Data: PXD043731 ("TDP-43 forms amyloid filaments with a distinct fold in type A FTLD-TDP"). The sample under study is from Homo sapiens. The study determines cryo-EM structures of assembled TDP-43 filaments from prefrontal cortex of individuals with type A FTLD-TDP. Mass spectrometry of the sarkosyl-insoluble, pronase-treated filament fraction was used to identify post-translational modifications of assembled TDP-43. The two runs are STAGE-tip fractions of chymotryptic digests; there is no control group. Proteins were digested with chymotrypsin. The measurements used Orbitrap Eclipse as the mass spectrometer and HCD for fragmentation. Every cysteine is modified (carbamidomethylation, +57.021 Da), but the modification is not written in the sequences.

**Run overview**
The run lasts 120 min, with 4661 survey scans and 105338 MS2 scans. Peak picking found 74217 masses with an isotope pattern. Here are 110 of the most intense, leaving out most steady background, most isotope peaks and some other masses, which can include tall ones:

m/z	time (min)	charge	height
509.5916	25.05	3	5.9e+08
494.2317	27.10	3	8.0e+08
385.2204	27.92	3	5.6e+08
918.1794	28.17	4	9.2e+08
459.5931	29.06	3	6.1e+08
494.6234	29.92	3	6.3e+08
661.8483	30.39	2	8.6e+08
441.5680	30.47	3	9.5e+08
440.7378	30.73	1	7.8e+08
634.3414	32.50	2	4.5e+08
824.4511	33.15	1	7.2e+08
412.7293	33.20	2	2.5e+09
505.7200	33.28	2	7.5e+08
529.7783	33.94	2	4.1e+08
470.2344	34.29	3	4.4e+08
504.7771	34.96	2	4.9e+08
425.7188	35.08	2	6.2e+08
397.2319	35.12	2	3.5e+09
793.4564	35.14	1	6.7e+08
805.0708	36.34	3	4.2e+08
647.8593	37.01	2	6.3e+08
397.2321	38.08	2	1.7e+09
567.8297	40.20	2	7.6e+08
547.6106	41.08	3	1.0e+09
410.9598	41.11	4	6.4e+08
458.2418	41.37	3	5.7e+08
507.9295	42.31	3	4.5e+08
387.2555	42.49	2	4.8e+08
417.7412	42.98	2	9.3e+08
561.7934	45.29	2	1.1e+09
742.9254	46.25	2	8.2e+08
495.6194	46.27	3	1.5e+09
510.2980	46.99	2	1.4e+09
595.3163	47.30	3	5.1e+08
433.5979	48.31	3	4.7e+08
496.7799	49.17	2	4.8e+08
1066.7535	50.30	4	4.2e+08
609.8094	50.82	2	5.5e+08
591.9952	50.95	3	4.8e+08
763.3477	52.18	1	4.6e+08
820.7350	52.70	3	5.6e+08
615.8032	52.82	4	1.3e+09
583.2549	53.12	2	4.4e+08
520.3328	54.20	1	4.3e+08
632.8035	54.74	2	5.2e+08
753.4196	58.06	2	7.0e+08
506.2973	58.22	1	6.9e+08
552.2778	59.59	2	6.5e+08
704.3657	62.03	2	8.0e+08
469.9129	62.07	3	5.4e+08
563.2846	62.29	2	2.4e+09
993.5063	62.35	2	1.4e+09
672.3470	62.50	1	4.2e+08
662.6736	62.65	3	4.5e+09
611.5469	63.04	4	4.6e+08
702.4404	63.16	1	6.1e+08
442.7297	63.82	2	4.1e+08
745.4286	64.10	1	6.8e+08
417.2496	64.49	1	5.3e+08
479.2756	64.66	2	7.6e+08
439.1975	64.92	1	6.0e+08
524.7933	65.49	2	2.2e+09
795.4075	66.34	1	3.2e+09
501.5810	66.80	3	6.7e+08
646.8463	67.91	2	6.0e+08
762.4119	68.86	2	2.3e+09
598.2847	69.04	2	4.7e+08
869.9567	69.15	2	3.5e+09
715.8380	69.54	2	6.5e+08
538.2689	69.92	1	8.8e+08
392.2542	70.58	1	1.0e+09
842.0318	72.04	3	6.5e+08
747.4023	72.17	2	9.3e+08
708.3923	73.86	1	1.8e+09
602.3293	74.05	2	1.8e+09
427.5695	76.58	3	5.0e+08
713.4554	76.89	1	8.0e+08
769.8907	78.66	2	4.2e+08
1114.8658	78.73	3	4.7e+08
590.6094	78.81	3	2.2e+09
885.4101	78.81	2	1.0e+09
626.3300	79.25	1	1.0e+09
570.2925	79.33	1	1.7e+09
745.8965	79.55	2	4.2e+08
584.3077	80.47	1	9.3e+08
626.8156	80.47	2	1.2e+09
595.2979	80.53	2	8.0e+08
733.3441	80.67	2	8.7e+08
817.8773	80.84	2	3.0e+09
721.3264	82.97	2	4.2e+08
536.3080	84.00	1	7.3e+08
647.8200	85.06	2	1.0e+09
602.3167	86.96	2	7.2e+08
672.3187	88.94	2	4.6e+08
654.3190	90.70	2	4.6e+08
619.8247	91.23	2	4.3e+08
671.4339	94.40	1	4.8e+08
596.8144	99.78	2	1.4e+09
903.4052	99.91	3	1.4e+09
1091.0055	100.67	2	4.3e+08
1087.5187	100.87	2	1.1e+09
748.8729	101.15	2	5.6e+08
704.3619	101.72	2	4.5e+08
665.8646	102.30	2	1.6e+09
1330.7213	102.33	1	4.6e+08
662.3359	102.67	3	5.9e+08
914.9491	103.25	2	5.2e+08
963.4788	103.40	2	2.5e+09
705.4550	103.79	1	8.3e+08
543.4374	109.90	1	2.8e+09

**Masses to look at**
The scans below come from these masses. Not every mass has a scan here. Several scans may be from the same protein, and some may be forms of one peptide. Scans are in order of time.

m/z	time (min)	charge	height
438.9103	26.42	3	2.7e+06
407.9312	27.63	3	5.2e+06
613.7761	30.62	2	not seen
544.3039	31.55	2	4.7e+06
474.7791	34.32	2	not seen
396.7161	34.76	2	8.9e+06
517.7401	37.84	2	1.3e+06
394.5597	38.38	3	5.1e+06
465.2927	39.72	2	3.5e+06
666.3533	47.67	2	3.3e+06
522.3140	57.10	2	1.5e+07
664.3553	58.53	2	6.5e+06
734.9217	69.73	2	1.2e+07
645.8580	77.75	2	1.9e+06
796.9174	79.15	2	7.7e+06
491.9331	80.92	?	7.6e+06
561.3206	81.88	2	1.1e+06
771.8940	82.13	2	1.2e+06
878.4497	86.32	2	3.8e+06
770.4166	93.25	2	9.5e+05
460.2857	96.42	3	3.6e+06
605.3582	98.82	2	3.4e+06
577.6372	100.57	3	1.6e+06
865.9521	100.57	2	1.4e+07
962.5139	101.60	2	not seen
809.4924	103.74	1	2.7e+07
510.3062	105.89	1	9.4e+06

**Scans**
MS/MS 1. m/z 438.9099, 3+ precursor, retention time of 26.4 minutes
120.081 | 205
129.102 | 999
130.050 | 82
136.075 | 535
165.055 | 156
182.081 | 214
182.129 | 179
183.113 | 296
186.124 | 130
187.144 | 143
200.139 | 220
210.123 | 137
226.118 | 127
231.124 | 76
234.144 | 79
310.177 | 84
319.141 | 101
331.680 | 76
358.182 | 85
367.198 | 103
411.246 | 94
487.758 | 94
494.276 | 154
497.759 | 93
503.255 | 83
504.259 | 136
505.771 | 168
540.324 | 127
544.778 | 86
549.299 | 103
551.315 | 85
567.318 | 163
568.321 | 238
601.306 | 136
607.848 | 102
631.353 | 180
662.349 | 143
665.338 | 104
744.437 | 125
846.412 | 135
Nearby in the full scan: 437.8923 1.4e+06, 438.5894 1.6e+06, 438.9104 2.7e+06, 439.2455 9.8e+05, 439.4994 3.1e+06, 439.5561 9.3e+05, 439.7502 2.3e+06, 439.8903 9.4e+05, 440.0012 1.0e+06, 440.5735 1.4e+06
Candidate sequences: {"QVLKDLNHGKY": "firm, 99%"}
Protein: ATP-binding cassette sub-family D member 3 (ABCD3, P28288)
Peak assignments: 136.075: imm. Y; 182.081: y_1+; 200.139: a_2+; 210.123: b_2-H2O+; 310.177: y_2+; 367.198: y_3+; 487.758: y_8++; 494.276: b_9-H2O++; 504.259: y_4+; 846.412: y_7+

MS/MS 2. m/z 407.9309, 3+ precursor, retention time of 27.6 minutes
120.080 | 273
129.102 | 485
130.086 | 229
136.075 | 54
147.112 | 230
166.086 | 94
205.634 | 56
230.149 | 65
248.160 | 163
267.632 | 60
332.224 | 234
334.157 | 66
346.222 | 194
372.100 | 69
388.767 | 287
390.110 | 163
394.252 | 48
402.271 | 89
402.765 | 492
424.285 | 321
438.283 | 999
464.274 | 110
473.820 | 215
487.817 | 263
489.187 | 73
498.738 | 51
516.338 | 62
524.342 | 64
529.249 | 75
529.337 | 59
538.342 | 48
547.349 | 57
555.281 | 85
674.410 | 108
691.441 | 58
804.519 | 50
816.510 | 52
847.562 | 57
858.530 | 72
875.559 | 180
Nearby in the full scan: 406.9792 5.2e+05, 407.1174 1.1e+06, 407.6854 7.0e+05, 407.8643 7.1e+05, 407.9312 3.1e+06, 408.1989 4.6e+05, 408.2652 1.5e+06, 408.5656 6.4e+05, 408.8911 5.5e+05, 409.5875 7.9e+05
Candidate sequences: {"KKHDLLRLAK": "tentative, 45%", "none of these": "tentative, 55%"}
Peak assignments: 129.102: b_2++; 130.086: y_1-NH3+; 147.112: y_1+; 394.252: b_3+; 529.337: b_9-H2O++; 538.342: b_9++; 547.349: y_9++

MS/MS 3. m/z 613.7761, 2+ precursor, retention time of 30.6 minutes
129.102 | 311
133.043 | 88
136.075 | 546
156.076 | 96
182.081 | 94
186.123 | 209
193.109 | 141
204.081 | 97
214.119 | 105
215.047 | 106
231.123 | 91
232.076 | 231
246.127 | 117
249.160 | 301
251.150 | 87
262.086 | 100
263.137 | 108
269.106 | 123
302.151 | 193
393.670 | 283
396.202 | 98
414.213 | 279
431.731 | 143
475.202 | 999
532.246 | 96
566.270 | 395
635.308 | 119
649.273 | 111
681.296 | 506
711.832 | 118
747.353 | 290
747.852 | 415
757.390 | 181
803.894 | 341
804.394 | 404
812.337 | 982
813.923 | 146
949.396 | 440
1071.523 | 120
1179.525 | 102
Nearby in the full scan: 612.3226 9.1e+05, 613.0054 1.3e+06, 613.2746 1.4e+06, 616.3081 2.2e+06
Candidate sequences: {"YLHMDGRGNY with an M+1 precursor": "firm, 99%"}
Protein: ATP-binding cassette sub-family D member 3 (ABCD3, P28288)
Peak assignments: 136.075: imm. Y; 182.081: y_1+; 249.160: a_2+; 251.150: int(LH); 269.106: int(HM); 396.202: b_3-H2O+; 414.213: b_3+; 475.202: y_8++; 566.270: y_5+; 681.296: y_6+; 812.337: y_7+; 949.396: y_8+

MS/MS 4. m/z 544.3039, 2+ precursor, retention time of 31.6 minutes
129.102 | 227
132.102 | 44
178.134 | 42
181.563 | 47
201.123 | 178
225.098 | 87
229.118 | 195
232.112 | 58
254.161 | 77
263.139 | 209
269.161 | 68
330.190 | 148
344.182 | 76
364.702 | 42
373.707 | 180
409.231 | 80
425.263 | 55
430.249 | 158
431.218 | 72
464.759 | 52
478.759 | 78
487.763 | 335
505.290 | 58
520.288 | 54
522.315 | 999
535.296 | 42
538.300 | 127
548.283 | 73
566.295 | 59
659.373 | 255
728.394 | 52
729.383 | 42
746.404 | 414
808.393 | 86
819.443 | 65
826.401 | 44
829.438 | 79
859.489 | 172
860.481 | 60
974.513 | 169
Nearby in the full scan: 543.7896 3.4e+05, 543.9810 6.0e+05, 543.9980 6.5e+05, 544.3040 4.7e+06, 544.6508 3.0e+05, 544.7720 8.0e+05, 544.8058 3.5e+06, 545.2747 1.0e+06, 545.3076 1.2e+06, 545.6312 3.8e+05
Candidate sequences: {"LDLSHPRHL": "firm, 99%"}
Protein: ATP-binding cassette sub-family D member 3 (ABCD3, P28288)
Peak assignments: 132.102: y_1+; 201.123: a_2+; 225.098: int(SH); 229.118: b_2+; 254.161: int(PR); 269.161: y_2+; 330.190: y_5++; 364.702: y_6-H2O++; 373.707: y_6++; 425.263: y_3+; 430.249: y_7++; 478.759: b_8++; 487.763: y_8++; 505.290: y_4-NH3+; 522.315: y_4+; 535.296: precursor-H2O++; 538.300: a_5+; 548.283: b_5-H2O+; 566.295: b_5+; 659.373: y_5+; 728.394: y_6-H2O+; 729.383: y_6-NH3+; 746.404: y_6+; 819.443: b_7+; 859.489: y_7+; 974.513: y_8+

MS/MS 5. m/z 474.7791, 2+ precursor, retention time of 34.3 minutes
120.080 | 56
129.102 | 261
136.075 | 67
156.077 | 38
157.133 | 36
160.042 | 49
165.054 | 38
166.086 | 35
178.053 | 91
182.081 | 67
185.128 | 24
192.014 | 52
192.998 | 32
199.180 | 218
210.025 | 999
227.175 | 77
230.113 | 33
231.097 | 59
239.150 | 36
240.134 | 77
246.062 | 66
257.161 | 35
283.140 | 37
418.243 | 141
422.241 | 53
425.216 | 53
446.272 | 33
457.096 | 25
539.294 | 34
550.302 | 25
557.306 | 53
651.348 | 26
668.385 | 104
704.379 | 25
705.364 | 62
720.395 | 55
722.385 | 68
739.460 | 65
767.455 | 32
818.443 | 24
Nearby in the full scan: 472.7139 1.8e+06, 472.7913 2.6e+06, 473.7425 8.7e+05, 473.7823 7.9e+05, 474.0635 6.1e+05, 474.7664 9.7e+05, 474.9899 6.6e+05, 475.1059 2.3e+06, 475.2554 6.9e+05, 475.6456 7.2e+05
Candidate sequences: {"ILATQKQF": "firm, 99%"}
Protein: Electron transfer flavoprotein subunit alpha, mitochondrial (ETFA, P13804)
Peak assignments: 120.080: imm. F; 166.086: y_1+; 199.180: a_2+; 227.175: b_2+; 418.243: y_7++; 422.241: y_3+; 550.302: y_4+; 651.348: y_5+; 704.379: y_6-H2O+; 705.364: y_6-NH3+; 722.385: y_6+; 818.443: y_7-NH3+

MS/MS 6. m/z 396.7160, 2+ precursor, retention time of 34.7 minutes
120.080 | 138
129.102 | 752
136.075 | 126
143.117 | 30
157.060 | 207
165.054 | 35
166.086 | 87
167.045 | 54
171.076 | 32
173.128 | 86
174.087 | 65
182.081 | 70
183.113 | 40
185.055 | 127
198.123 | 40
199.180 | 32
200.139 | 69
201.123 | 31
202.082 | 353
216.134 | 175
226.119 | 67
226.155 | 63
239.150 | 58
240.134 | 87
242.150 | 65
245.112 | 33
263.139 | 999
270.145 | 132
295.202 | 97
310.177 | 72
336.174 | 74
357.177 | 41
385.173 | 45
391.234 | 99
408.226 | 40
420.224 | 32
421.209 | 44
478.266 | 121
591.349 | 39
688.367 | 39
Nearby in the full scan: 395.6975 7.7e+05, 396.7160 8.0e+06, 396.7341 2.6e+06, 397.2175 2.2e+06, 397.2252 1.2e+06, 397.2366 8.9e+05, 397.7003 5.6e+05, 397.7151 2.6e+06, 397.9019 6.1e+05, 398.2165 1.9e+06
Candidate sequences: {"SNLSKPF": "good, 95%"}
Protein: ATP-binding cassette sub-family D member 3 (ABCD3, P28288)
Peak assignments: 120.080: imm. F; 166.086: y_1+; 173.128: int(LS-CO); 174.087: a_2+; 183.113: int(LS-H2O); 185.055: b_2-NH3+; 198.123: int(SK-H2O); 201.123: int(LS); 202.082: b_2+; 216.134: int(SK); 226.155: int(KP); 263.139: y_2+; 385.173: b_4-NH3+; 391.234: y_3+; 478.266: y_4+; 591.349: y_5+; 688.367: y_6-NH3+

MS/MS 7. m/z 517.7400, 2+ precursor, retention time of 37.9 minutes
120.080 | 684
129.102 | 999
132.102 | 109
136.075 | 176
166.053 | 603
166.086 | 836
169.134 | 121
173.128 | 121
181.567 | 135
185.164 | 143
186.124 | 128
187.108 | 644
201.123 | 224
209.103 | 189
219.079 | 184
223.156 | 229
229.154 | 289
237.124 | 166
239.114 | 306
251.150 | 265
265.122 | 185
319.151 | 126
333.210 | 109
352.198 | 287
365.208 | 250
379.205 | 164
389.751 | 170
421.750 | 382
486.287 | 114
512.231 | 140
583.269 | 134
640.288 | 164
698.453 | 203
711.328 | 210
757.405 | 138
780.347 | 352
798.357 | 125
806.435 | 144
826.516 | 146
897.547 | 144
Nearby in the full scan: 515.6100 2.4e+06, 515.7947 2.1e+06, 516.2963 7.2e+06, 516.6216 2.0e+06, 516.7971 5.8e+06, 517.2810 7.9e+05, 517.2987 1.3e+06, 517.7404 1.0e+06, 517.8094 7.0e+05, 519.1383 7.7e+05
Candidate sequences: {"THICAGASAF": "firm, 99%"}
Protein: Electron transfer flavoprotein subunit alpha, mitochondrial (ETFA, P13804)
Peak assignments: 120.080: imm. F; 166.086: y_1+; 237.124: y_2+; 239.114: b_2+; 352.198: b_3+; 512.231: b_4+; 583.269: b_5+; 640.288: b_6+; 711.328: b_7+; 780.347: b_8-H2O+; 798.357: b_8+

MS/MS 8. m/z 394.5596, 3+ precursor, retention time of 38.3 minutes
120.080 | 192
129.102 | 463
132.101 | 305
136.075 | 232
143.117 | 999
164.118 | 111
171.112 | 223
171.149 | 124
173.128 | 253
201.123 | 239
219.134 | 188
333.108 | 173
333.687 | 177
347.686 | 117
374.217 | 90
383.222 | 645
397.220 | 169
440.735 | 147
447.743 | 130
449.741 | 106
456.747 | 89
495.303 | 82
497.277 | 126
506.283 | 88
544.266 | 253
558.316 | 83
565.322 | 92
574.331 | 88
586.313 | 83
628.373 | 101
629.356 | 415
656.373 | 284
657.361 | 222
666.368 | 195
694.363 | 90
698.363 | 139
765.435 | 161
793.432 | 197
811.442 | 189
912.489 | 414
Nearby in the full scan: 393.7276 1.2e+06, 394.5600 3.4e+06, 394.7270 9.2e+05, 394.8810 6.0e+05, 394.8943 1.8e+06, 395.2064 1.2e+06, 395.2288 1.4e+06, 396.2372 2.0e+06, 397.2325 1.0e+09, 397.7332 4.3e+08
Candidate sequences: {"AVVTLREGHSL": "firm, 99%"}
Protein: Malonate--CoA ligase ACSF3, mitochondrial (ACSF3, Q4G176)
Peak assignments: 132.101: y_1+; 143.117: a_2+; 171.112: b_2+; 201.123: y_2-H2O+; 219.134: y_2+; 397.220: y_7-H2O++; 447.743: y_8-H2O++; 456.747: y_8++; 497.277: y_9-H2O++; 506.283: y_9++; 698.363: y_6+; 793.432: y_7-H2O+; 811.442: y_7+; 912.489: y_8+

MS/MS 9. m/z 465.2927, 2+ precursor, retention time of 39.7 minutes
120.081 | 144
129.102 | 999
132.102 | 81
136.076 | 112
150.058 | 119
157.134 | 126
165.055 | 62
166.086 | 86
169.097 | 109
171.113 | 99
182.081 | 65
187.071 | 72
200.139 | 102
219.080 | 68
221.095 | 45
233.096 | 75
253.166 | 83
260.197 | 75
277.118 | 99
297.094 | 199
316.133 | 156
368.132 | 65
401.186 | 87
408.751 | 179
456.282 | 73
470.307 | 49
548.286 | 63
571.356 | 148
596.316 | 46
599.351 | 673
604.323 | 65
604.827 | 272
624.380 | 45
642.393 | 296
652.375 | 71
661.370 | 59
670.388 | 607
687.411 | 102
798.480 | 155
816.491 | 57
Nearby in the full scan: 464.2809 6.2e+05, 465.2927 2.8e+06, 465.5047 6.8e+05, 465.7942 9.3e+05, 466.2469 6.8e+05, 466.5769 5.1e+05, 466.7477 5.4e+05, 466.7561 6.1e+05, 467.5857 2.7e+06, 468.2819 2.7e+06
Candidate sequences: {"LRISEAKL": "tentative, 50%", "LSRLEAKL": "tentative, 40%"}
Protein: Biglycan (BGN, P21810), if the peptide is right
Peak assignments (best match): 132.102: y_1+; 253.166: b_2-NH3+; 260.197: y_2+; 408.751: y_7++; 456.282: precursor-H2O++; 470.307: b_4+; 571.356: a_5+; 599.351: b_5+; 642.393: a_6+; 652.375: b_6-H2O+; 670.388: b_6+; 798.480: b_7+; 816.491: y_7+

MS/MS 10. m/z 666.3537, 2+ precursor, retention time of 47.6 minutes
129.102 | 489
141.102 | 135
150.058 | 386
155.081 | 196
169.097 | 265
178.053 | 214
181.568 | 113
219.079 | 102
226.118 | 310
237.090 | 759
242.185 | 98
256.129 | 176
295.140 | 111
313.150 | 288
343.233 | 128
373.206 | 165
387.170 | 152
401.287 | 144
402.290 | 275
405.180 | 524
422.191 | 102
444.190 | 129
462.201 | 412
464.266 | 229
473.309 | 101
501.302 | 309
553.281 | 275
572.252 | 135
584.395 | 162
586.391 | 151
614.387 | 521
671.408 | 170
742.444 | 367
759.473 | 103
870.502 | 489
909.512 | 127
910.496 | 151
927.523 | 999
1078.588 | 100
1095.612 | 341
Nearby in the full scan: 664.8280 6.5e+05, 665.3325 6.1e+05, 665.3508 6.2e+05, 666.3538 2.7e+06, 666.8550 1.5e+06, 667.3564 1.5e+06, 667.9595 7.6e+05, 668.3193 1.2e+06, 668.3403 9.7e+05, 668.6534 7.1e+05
Candidate sequences: {"KLTSAIGAQGPASM": "firm, 99%"}
Protein: ATP-binding cassette sub-family D member 3 (ABCD3, P28288)
Peak assignments: 141.102: int(PA-CO); 150.058: y_1+; 155.081: int(GP); 169.097: int(PA); 219.079: y_2-H2O+; 226.118: int(GPA); 237.090: y_2+; 242.185: b_2+; 256.129: int(PAS); 313.150: int(GPAS); 343.233: b_3+; 373.206: int(LTSA); 387.170: y_4-H2O+; 405.180: y_4+; 444.190: y_5-H2O+; 462.201: y_5+; 464.266: b_10++; 473.309: a_5+; 501.302: b_5+; 572.252: y_6-H2O+; 586.391: a_6+; 614.387: b_6+; 671.408: b_7+; 742.444: b_8+; 870.502: b_9+; 909.512: b_10-H2O+; 910.496: b_10-NH3+; 927.523: b_10+; 1078.588: b_12-NH3+; 1095.612: b_12+

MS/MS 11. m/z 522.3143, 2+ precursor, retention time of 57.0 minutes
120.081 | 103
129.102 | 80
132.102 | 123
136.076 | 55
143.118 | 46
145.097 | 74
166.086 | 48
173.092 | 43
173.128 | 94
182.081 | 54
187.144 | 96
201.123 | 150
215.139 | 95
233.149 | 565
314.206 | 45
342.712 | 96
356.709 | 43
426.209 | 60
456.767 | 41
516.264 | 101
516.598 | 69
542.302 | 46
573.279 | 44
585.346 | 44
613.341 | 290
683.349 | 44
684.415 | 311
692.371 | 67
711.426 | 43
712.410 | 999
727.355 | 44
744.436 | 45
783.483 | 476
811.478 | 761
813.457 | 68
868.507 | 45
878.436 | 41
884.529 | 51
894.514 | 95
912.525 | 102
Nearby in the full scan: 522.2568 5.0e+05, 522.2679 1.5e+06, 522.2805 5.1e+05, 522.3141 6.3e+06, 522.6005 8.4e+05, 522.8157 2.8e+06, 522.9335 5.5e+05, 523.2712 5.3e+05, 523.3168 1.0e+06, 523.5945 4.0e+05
Candidate sequences: {"GQRVTAVVTL": "good, 95%"}
Protein: Malonate--CoA ligase ACSF3, mitochondrial (ACSF3, Q4G176)
Peak assignments: 132.102: y_1+; 145.097: int(TA-CO); 173.092: int(TA); 173.128: int(VT-CO); 201.123: int(VT); 215.139: y_2-H2O+; 233.149: y_2+; 314.206: y_3-H2O+; 356.709: b_7++; 456.767: b_9++; 542.302: b_5+; 585.346: a_6+; 613.341: b_6+; 684.415: a_7+; 712.410: b_7+; 783.483: a_8+; 811.478: b_8+; 884.529: a_9+; 894.514: b_9-H2O+; 912.525: b_9+

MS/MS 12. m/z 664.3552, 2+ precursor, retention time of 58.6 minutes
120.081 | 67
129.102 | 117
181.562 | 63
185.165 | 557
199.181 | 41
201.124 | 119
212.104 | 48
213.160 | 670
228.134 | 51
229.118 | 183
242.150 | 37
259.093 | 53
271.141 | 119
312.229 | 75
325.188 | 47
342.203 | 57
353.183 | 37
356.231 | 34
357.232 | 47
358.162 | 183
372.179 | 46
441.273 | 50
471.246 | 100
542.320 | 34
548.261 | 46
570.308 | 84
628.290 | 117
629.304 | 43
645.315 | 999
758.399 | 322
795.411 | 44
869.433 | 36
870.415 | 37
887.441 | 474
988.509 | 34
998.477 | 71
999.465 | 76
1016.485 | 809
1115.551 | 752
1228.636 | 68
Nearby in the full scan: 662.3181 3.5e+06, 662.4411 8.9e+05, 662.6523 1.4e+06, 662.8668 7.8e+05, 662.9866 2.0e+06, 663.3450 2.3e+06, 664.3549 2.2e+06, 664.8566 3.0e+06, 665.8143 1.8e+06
Candidate sequences: {"VLVEEIPRNQM": "firm, 99%"}
Protein: Malonate--CoA ligase ACSF3, mitochondrial (ACSF3, Q4G176)
Peak assignments: 185.165: a_2+; 201.124: int(VE-CO); 213.160: b_2+; 229.118: int(VE); 259.093: int(EE); 312.229: b_3+; 342.203: int(LVE); 358.162: int(VEE); 372.179: int(EEI); 441.273: b_4+; 471.246: int(LVEE); 548.261: y_4+; 628.290: y_5-NH3+; 645.315: y_5+; 758.399: y_6+; 869.433: y_7-H2O+; 870.415: y_7-NH3+; 887.441: y_7+; 998.477: y_8-H2O+; 999.465: y_8-NH3+; 1016.485: y_8+; 1115.551: y_9+; 1228.636: y_10+

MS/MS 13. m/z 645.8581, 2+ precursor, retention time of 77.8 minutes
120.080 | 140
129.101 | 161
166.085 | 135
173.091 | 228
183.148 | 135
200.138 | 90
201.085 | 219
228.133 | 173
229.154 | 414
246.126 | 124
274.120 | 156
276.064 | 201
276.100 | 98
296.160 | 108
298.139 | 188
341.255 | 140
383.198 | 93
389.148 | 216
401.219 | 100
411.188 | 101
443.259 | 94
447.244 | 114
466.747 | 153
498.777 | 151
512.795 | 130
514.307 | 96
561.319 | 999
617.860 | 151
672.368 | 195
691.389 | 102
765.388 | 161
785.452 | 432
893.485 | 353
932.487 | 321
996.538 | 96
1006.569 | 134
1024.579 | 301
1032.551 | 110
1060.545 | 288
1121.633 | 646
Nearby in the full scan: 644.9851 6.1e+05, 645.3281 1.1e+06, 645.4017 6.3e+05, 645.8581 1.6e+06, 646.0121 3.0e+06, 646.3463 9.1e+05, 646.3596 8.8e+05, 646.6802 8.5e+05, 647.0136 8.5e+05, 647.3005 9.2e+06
Candidate sequences: {"TARITELM[+15.9949]QVL": "firm, 99%"}
Protein: ATP-binding cassette sub-family D member 3 (ABCD3, P28288)
Peak assignments: 173.091: b_2+; 466.747: b_8++; 672.368: b_6+; 785.452: b_7+; 932.487: b_8+; 1032.551: a_9+; 1060.545: b_9+

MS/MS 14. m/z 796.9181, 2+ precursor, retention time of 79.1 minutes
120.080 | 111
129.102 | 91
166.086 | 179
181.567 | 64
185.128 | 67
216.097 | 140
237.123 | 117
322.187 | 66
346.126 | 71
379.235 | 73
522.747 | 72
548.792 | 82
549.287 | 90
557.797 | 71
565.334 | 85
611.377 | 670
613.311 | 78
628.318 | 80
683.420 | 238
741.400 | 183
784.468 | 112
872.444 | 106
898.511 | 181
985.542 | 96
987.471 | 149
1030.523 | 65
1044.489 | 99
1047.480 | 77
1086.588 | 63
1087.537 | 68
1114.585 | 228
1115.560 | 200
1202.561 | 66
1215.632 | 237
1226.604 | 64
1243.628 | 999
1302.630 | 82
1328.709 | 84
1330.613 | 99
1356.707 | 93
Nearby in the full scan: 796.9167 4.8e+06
Candidate sequences: {"VNSRLITNSEEIAF": "firm, 99%"}
Protein: ATP-binding cassette sub-family D member 3 (ABCD3, P28288)
Peak assignments: 120.080: imm. F; 166.086: y_1+; 185.128: int(IA); 216.097: int(TN); 237.123: y_2+; 346.126: int(SEE); 548.792: b_10-H2O++; 549.287: b_10-NH3++; 557.797: b_10++; 613.311: b_11-H2O++; 683.420: b_6+; 784.468: b_7+; 898.511: b_8+; 985.542: b_9+; 1086.588: a_10+; 1114.585: b_10+; 1215.632: a_11+; 1226.604: b_11-NH3+; 1243.628: b_11+; 1328.709: a_12+; 1356.707: b_12+

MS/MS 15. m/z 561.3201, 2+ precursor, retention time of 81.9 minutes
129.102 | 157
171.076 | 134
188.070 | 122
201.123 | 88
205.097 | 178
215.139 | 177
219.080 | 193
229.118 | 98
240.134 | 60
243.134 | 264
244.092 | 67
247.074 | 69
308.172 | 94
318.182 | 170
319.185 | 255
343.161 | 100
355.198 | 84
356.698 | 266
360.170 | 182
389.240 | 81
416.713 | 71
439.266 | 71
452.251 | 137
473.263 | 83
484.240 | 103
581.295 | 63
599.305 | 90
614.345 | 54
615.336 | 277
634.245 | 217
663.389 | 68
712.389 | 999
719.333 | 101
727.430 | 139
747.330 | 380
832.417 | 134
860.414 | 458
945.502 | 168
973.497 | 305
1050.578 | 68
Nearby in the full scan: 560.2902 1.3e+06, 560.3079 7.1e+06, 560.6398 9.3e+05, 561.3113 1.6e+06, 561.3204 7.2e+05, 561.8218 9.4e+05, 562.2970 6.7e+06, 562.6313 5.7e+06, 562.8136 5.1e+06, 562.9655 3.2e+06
Candidate sequences: {"LDNVQLGHIL": "good, 90%"}
Protein: ATP-binding cassette sub-family D member 3 (ABCD3, P28288)
Peak assignments: 201.123: a_2+; 229.118: b_2+; 343.161: b_3+; 439.266: y_4+; 663.389: y_6-NH3+; 860.414: b_8-NH3+; 973.497: b_9-NH3+
Likely interfering peptide: DMACRIILPPEKEL/3 at m/z 562.30, with 247.074: b_2+; 389.240: y_3+; 615.336: y_5+; 634.245: b_5+; 712.389: y_6+; 747.330: b_6+

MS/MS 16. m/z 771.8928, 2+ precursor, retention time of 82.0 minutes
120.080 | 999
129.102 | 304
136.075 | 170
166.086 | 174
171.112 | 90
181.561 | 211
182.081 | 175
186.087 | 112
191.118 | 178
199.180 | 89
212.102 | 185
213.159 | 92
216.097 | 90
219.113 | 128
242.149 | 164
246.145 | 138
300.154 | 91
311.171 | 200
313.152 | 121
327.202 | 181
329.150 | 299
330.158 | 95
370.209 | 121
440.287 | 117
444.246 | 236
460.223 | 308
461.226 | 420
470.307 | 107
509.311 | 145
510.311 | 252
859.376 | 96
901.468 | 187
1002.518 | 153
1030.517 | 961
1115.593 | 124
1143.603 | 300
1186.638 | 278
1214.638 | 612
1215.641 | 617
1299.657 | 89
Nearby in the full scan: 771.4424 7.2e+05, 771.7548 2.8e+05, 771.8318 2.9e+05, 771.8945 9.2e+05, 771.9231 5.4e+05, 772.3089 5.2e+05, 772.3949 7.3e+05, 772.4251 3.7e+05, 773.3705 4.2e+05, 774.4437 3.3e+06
Candidate sequences: {"SRLITNSEEIAFY": "firm, 99%"}
Protein: ATP-binding cassette sub-family D member 3 (ABCD3, P28288)
Peak assignments: 120.080: imm. F; 136.075: imm. Y; 182.081: y_1+; 191.118: int(AF-CO); 216.097: int(TN); 219.113: int(AF); 329.150: y_2+; 470.307: b_4+; 901.468: b_8+; 1002.518: a_9+; 1030.517: b_9+; 1143.603: b_10+; 1186.638: a_11+; 1214.638: b_11+; 1215.641: b_11+ M+1; 1299.657: y_11+

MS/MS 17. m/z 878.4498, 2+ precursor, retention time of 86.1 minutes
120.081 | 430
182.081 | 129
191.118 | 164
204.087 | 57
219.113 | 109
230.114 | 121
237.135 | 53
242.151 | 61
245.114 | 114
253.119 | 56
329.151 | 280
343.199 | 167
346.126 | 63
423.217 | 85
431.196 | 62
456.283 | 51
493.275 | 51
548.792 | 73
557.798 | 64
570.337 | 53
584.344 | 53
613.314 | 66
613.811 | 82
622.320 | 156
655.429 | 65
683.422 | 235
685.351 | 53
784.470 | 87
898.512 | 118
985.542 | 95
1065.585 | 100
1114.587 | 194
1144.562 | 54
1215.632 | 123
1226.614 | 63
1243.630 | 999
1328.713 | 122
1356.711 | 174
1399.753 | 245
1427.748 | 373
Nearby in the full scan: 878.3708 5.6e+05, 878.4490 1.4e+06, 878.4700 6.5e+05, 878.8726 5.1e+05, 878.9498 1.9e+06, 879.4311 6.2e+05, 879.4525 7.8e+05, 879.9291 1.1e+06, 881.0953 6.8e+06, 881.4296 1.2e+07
Relative to scan 14, the neutral mass is about 163.06 Da heavier. Recurring here: scan 14's b_6+, b_7+, b_8+, b_9+, b_10+, b_10++, b_11+ and b_12+. Shifted by that mass: scan 14's y_1+ to 329.151 (y_2+ here).
Candidate sequences: {"VNSRLITNSEEIAFY": "firm, 99%"}
Protein: ATP-binding cassette sub-family D member 3 (ABCD3, P28288)
Peak assignments: 120.081: imm. F; 182.081: y_1+; 191.118: int(AF-CO); 219.113: int(AF); 329.151: y_2+; 346.126: int(SEE); 493.275: b_9++; 548.792: b_10-H2O++; 557.798: b_10++; 570.337: b_5+; 613.314: b_11-H2O++; 613.811: b_11-NH3++; 622.320: b_11++; 655.429: a_6+; 683.422: b_6+; 784.470: b_7+; 898.512: b_8+; 985.542: b_9+; 1114.587: b_10+; 1215.632: a_11+; 1226.614: b_11-NH3+; 1243.630: b_11+; 1328.713: a_12+; 1356.711: b_12+; 1399.753: a_13+; 1427.748: b_13+

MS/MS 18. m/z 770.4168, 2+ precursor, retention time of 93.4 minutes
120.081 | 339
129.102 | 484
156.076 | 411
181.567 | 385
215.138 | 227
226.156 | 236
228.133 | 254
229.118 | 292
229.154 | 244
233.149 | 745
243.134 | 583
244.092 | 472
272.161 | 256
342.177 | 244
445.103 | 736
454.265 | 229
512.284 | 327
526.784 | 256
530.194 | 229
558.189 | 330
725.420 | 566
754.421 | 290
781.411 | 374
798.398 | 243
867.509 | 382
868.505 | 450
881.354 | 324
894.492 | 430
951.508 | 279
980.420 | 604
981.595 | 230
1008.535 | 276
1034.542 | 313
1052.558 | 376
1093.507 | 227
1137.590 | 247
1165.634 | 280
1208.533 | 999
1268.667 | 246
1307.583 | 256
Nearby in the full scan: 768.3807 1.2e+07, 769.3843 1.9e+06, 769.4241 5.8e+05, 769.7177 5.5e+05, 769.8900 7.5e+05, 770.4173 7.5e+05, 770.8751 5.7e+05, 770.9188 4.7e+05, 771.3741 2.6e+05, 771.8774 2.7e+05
Candidate sequences: {"TGIPKDLPETLNEL": "good, 90%"}
Protein: Biglycan (BGN, P21810)
Peak assignments: 243.134: y_2-H2O+; 272.161: b_3+; 454.265: int(IPKD); 526.784: b_10++; 725.420: b_7+; 798.398: y_7-NH3+; 951.508: b_9+; 1034.542: b_10-H2O+; 1052.558: b_10+; 1165.634: b_11+; 1268.667: y_11+

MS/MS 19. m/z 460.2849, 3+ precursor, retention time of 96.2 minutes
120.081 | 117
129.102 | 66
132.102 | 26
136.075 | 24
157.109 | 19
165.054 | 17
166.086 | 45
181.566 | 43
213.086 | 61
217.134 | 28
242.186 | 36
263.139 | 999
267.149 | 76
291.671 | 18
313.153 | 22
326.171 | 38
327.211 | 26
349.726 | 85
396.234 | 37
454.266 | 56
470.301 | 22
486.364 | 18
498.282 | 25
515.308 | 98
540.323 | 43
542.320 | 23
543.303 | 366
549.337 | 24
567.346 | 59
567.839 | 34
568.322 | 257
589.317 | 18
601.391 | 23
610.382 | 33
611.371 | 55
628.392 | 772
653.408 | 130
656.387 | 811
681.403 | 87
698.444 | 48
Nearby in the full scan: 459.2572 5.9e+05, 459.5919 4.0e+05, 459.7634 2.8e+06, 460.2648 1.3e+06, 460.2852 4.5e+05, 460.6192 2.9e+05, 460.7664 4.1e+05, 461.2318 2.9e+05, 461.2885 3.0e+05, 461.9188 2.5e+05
Candidate sequences: {"ARVPSGLPDLKLL": "good, 90%"}
Protein: Biglycan (BGN, P21810)
Peak assignments: 132.102: y_1+; 327.211: b_3+; 349.726: y_6++; 486.364: y_4+; 540.323: a_6+; 567.346: y_11-H2O++; 567.839: b_11++; 568.322: b_6+; 601.391: y_5+; 653.408: a_7+; 681.403: b_7+; 698.444: y_6+

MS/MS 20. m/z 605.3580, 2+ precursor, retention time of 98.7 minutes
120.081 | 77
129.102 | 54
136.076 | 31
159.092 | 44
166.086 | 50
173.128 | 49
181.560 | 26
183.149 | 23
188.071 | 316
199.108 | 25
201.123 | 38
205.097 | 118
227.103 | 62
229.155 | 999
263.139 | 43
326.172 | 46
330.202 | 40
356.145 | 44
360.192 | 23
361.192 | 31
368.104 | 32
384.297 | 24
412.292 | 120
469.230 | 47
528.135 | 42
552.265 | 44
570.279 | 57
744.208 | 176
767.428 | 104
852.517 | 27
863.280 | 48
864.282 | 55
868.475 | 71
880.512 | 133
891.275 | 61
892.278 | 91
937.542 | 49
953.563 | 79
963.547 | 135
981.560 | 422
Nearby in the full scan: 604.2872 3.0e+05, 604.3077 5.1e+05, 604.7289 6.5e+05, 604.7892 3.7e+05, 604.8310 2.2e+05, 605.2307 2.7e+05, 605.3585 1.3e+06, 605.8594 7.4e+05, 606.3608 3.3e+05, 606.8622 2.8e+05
Candidate sequences: {"KGLLPEELTPL": "good, 90%"}
Protein: Electron transfer flavoprotein subunit alpha, mitochondrial (ETFA, P13804)
Peak assignments: 199.108: int(TP); 227.103: int(PE); 229.155: y_2+; 330.202: y_3+; 356.145: int(PEE); 384.297: a_4+; 412.292: b_4+; 469.230: int(LPEE); 570.279: int(PEELT); 767.428: b_7+; 852.517: a_8+; 880.512: b_8+; 953.563: a_9+; 963.547: b_9-H2O+; 981.560: b_9+

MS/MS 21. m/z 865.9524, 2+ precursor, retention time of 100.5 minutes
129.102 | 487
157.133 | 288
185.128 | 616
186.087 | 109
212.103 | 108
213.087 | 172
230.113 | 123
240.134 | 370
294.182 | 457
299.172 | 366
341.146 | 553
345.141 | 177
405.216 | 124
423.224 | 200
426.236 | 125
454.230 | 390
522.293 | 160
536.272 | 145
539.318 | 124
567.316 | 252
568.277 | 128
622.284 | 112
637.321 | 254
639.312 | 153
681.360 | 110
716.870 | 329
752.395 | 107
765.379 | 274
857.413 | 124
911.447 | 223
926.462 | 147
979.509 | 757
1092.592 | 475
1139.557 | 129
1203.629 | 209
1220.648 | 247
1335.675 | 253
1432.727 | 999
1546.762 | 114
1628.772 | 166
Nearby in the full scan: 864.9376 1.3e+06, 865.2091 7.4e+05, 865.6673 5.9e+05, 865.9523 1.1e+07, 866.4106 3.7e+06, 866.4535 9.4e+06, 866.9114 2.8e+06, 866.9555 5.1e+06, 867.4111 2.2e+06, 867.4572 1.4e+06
Candidate sequences: {"IANPDQLLTQDVEKF": "firm, 99%"}
Protein: ATP-binding cassette sub-family D member 3 (ABCD3, P28288)
Peak assignments: 157.133: a_2+; 185.128: b_2+; 186.087: int(AN); 212.103: int(NP); 213.087: int(PD); 230.113: int(TQ); 294.182: y_2+; 299.172: b_3+; 341.146: int(PDQ); 345.141: int(TQD); 405.216: y_3-H2O+; 423.224: y_3+; 454.230: int(PDQL); 522.293: y_4+; 567.316: int(PDQLL); 622.284: b_6-NH3+; 637.321: y_5+; 639.312: b_6+; 716.870: y_12++; 752.395: b_7+; 765.379: y_6+; 979.509: y_8+; 1092.592: y_9+; 1203.629: y_10-NH3+; 1220.648: y_10+; 1335.675: y_11+; 1432.727: y_12+; 1546.762: y_13+

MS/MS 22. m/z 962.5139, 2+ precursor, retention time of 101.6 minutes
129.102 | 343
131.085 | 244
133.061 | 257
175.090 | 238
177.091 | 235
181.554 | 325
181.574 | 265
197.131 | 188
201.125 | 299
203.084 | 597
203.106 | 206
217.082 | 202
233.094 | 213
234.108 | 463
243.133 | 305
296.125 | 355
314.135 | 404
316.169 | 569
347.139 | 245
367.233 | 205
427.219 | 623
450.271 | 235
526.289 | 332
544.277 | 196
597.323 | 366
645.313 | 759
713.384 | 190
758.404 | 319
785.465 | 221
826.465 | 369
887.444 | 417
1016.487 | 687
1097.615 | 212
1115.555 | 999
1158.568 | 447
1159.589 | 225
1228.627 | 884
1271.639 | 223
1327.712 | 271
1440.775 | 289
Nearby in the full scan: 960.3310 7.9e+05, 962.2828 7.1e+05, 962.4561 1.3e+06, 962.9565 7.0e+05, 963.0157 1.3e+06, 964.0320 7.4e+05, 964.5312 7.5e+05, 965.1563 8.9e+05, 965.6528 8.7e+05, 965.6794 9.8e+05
Relative to scan 12, the neutral mass is about 596.32 Da heavier. Shared peaks include scan 12's y_5+, y_6+, y_7+, y_8+, y_9+ and y_10+.
Candidate sequences: {"AVPSELVLVEEIPRNQM": "firm, 99%"}
Protein: Malonate--CoA ligase ACSF3, mitochondrial (ACSF3, Q4G176)
Peak assignments: 296.125: int(PSE-H2O); 314.135: int(PSE); 427.219: int(PSEL); 526.289: int(PSELV); 597.323: b_6+; 645.313: y_5+; 758.404: y_6+; 887.444: y_7+; 1016.487: y_8+; 1115.555: y_9+; 1228.627: y_10+; 1327.712: y_11+; 1440.775: y_12+

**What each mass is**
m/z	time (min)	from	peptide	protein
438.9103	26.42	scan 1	QVLKDLNHGKY	ABCD3
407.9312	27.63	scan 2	KKHDLLRLAK (only a guess)	-
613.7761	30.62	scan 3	YLHMDGRGNY with an M+1 precursor	ABCD3
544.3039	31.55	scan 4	LDLSHPRHL	ABCD3
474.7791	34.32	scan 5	ILATQKQF	ETFA
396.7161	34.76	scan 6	SNLSKPF	ABCD3
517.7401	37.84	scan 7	THICAGASAF	ETFA
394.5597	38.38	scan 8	AVVTLREGHSL	ACSF3
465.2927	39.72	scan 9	LRISEAKL (uncertain)	BGN, if the peptide is right
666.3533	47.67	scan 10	KLTSAIGAQGPASM	ABCD3
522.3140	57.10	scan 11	GQRVTAVVTL	ACSF3
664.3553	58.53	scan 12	VLVEEIPRNQM	ACSF3
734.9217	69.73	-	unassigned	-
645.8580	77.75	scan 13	TARITELM[+15.9949]QVL	ABCD3
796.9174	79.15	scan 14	VNSRLITNSEEIAF	ABCD3
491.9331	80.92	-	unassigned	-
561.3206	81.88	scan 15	LDNVQLGHIL	ABCD3
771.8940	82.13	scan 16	SRLITNSEEIAFY	ABCD3
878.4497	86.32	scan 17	VNSRLITNSEEIAFY	ABCD3
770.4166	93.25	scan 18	TGIPKDLPETLNEL	BGN
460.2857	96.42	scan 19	ARVPSGLPDLKLL	BGN
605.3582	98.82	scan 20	KGLLPEELTPL	ETFA
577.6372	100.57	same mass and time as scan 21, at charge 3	IANPDQLLTQDVEKF	ABCD3
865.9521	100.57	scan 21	IANPDQLLTQDVEKF	ABCD3
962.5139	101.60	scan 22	AVPSELVLVEEIPRNQM	ACSF3
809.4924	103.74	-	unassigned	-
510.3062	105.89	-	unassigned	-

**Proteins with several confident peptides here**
- Scans 1, 3, 4, 6, 10, 13, 14, 15, 16, 17 and 21: 11 peptides of ATP-binding cassette sub-family D member 3 (ABCD3, P28288). These scans cover residues 182-196, 205-211, 220-233, 268-282, 338-346, 388-406, 546-555 and 636-645 of its 659 residues.
- Scans 5, 7 and 20: 3 peptides of Electron transfer flavoprotein subunit alpha, mitochondrial (ETFA, P13804). These scans cover residues 85-103 and 106-115 of its 333 residues.
- Scans 8, 11, 12 and 22: 4 peptides of Malonate--CoA ligase ACSF3, mitochondrial (ACSF3, Q4G176). These scans cover residues 513-528 and 545-561 of its 576 residues.
- Scans 18 and 19: 2 peptides of Biglycan (BGN, P21810). These scans cover residues 221-234 and 290-302 of its 368 residues. Scan 9 may belong here too.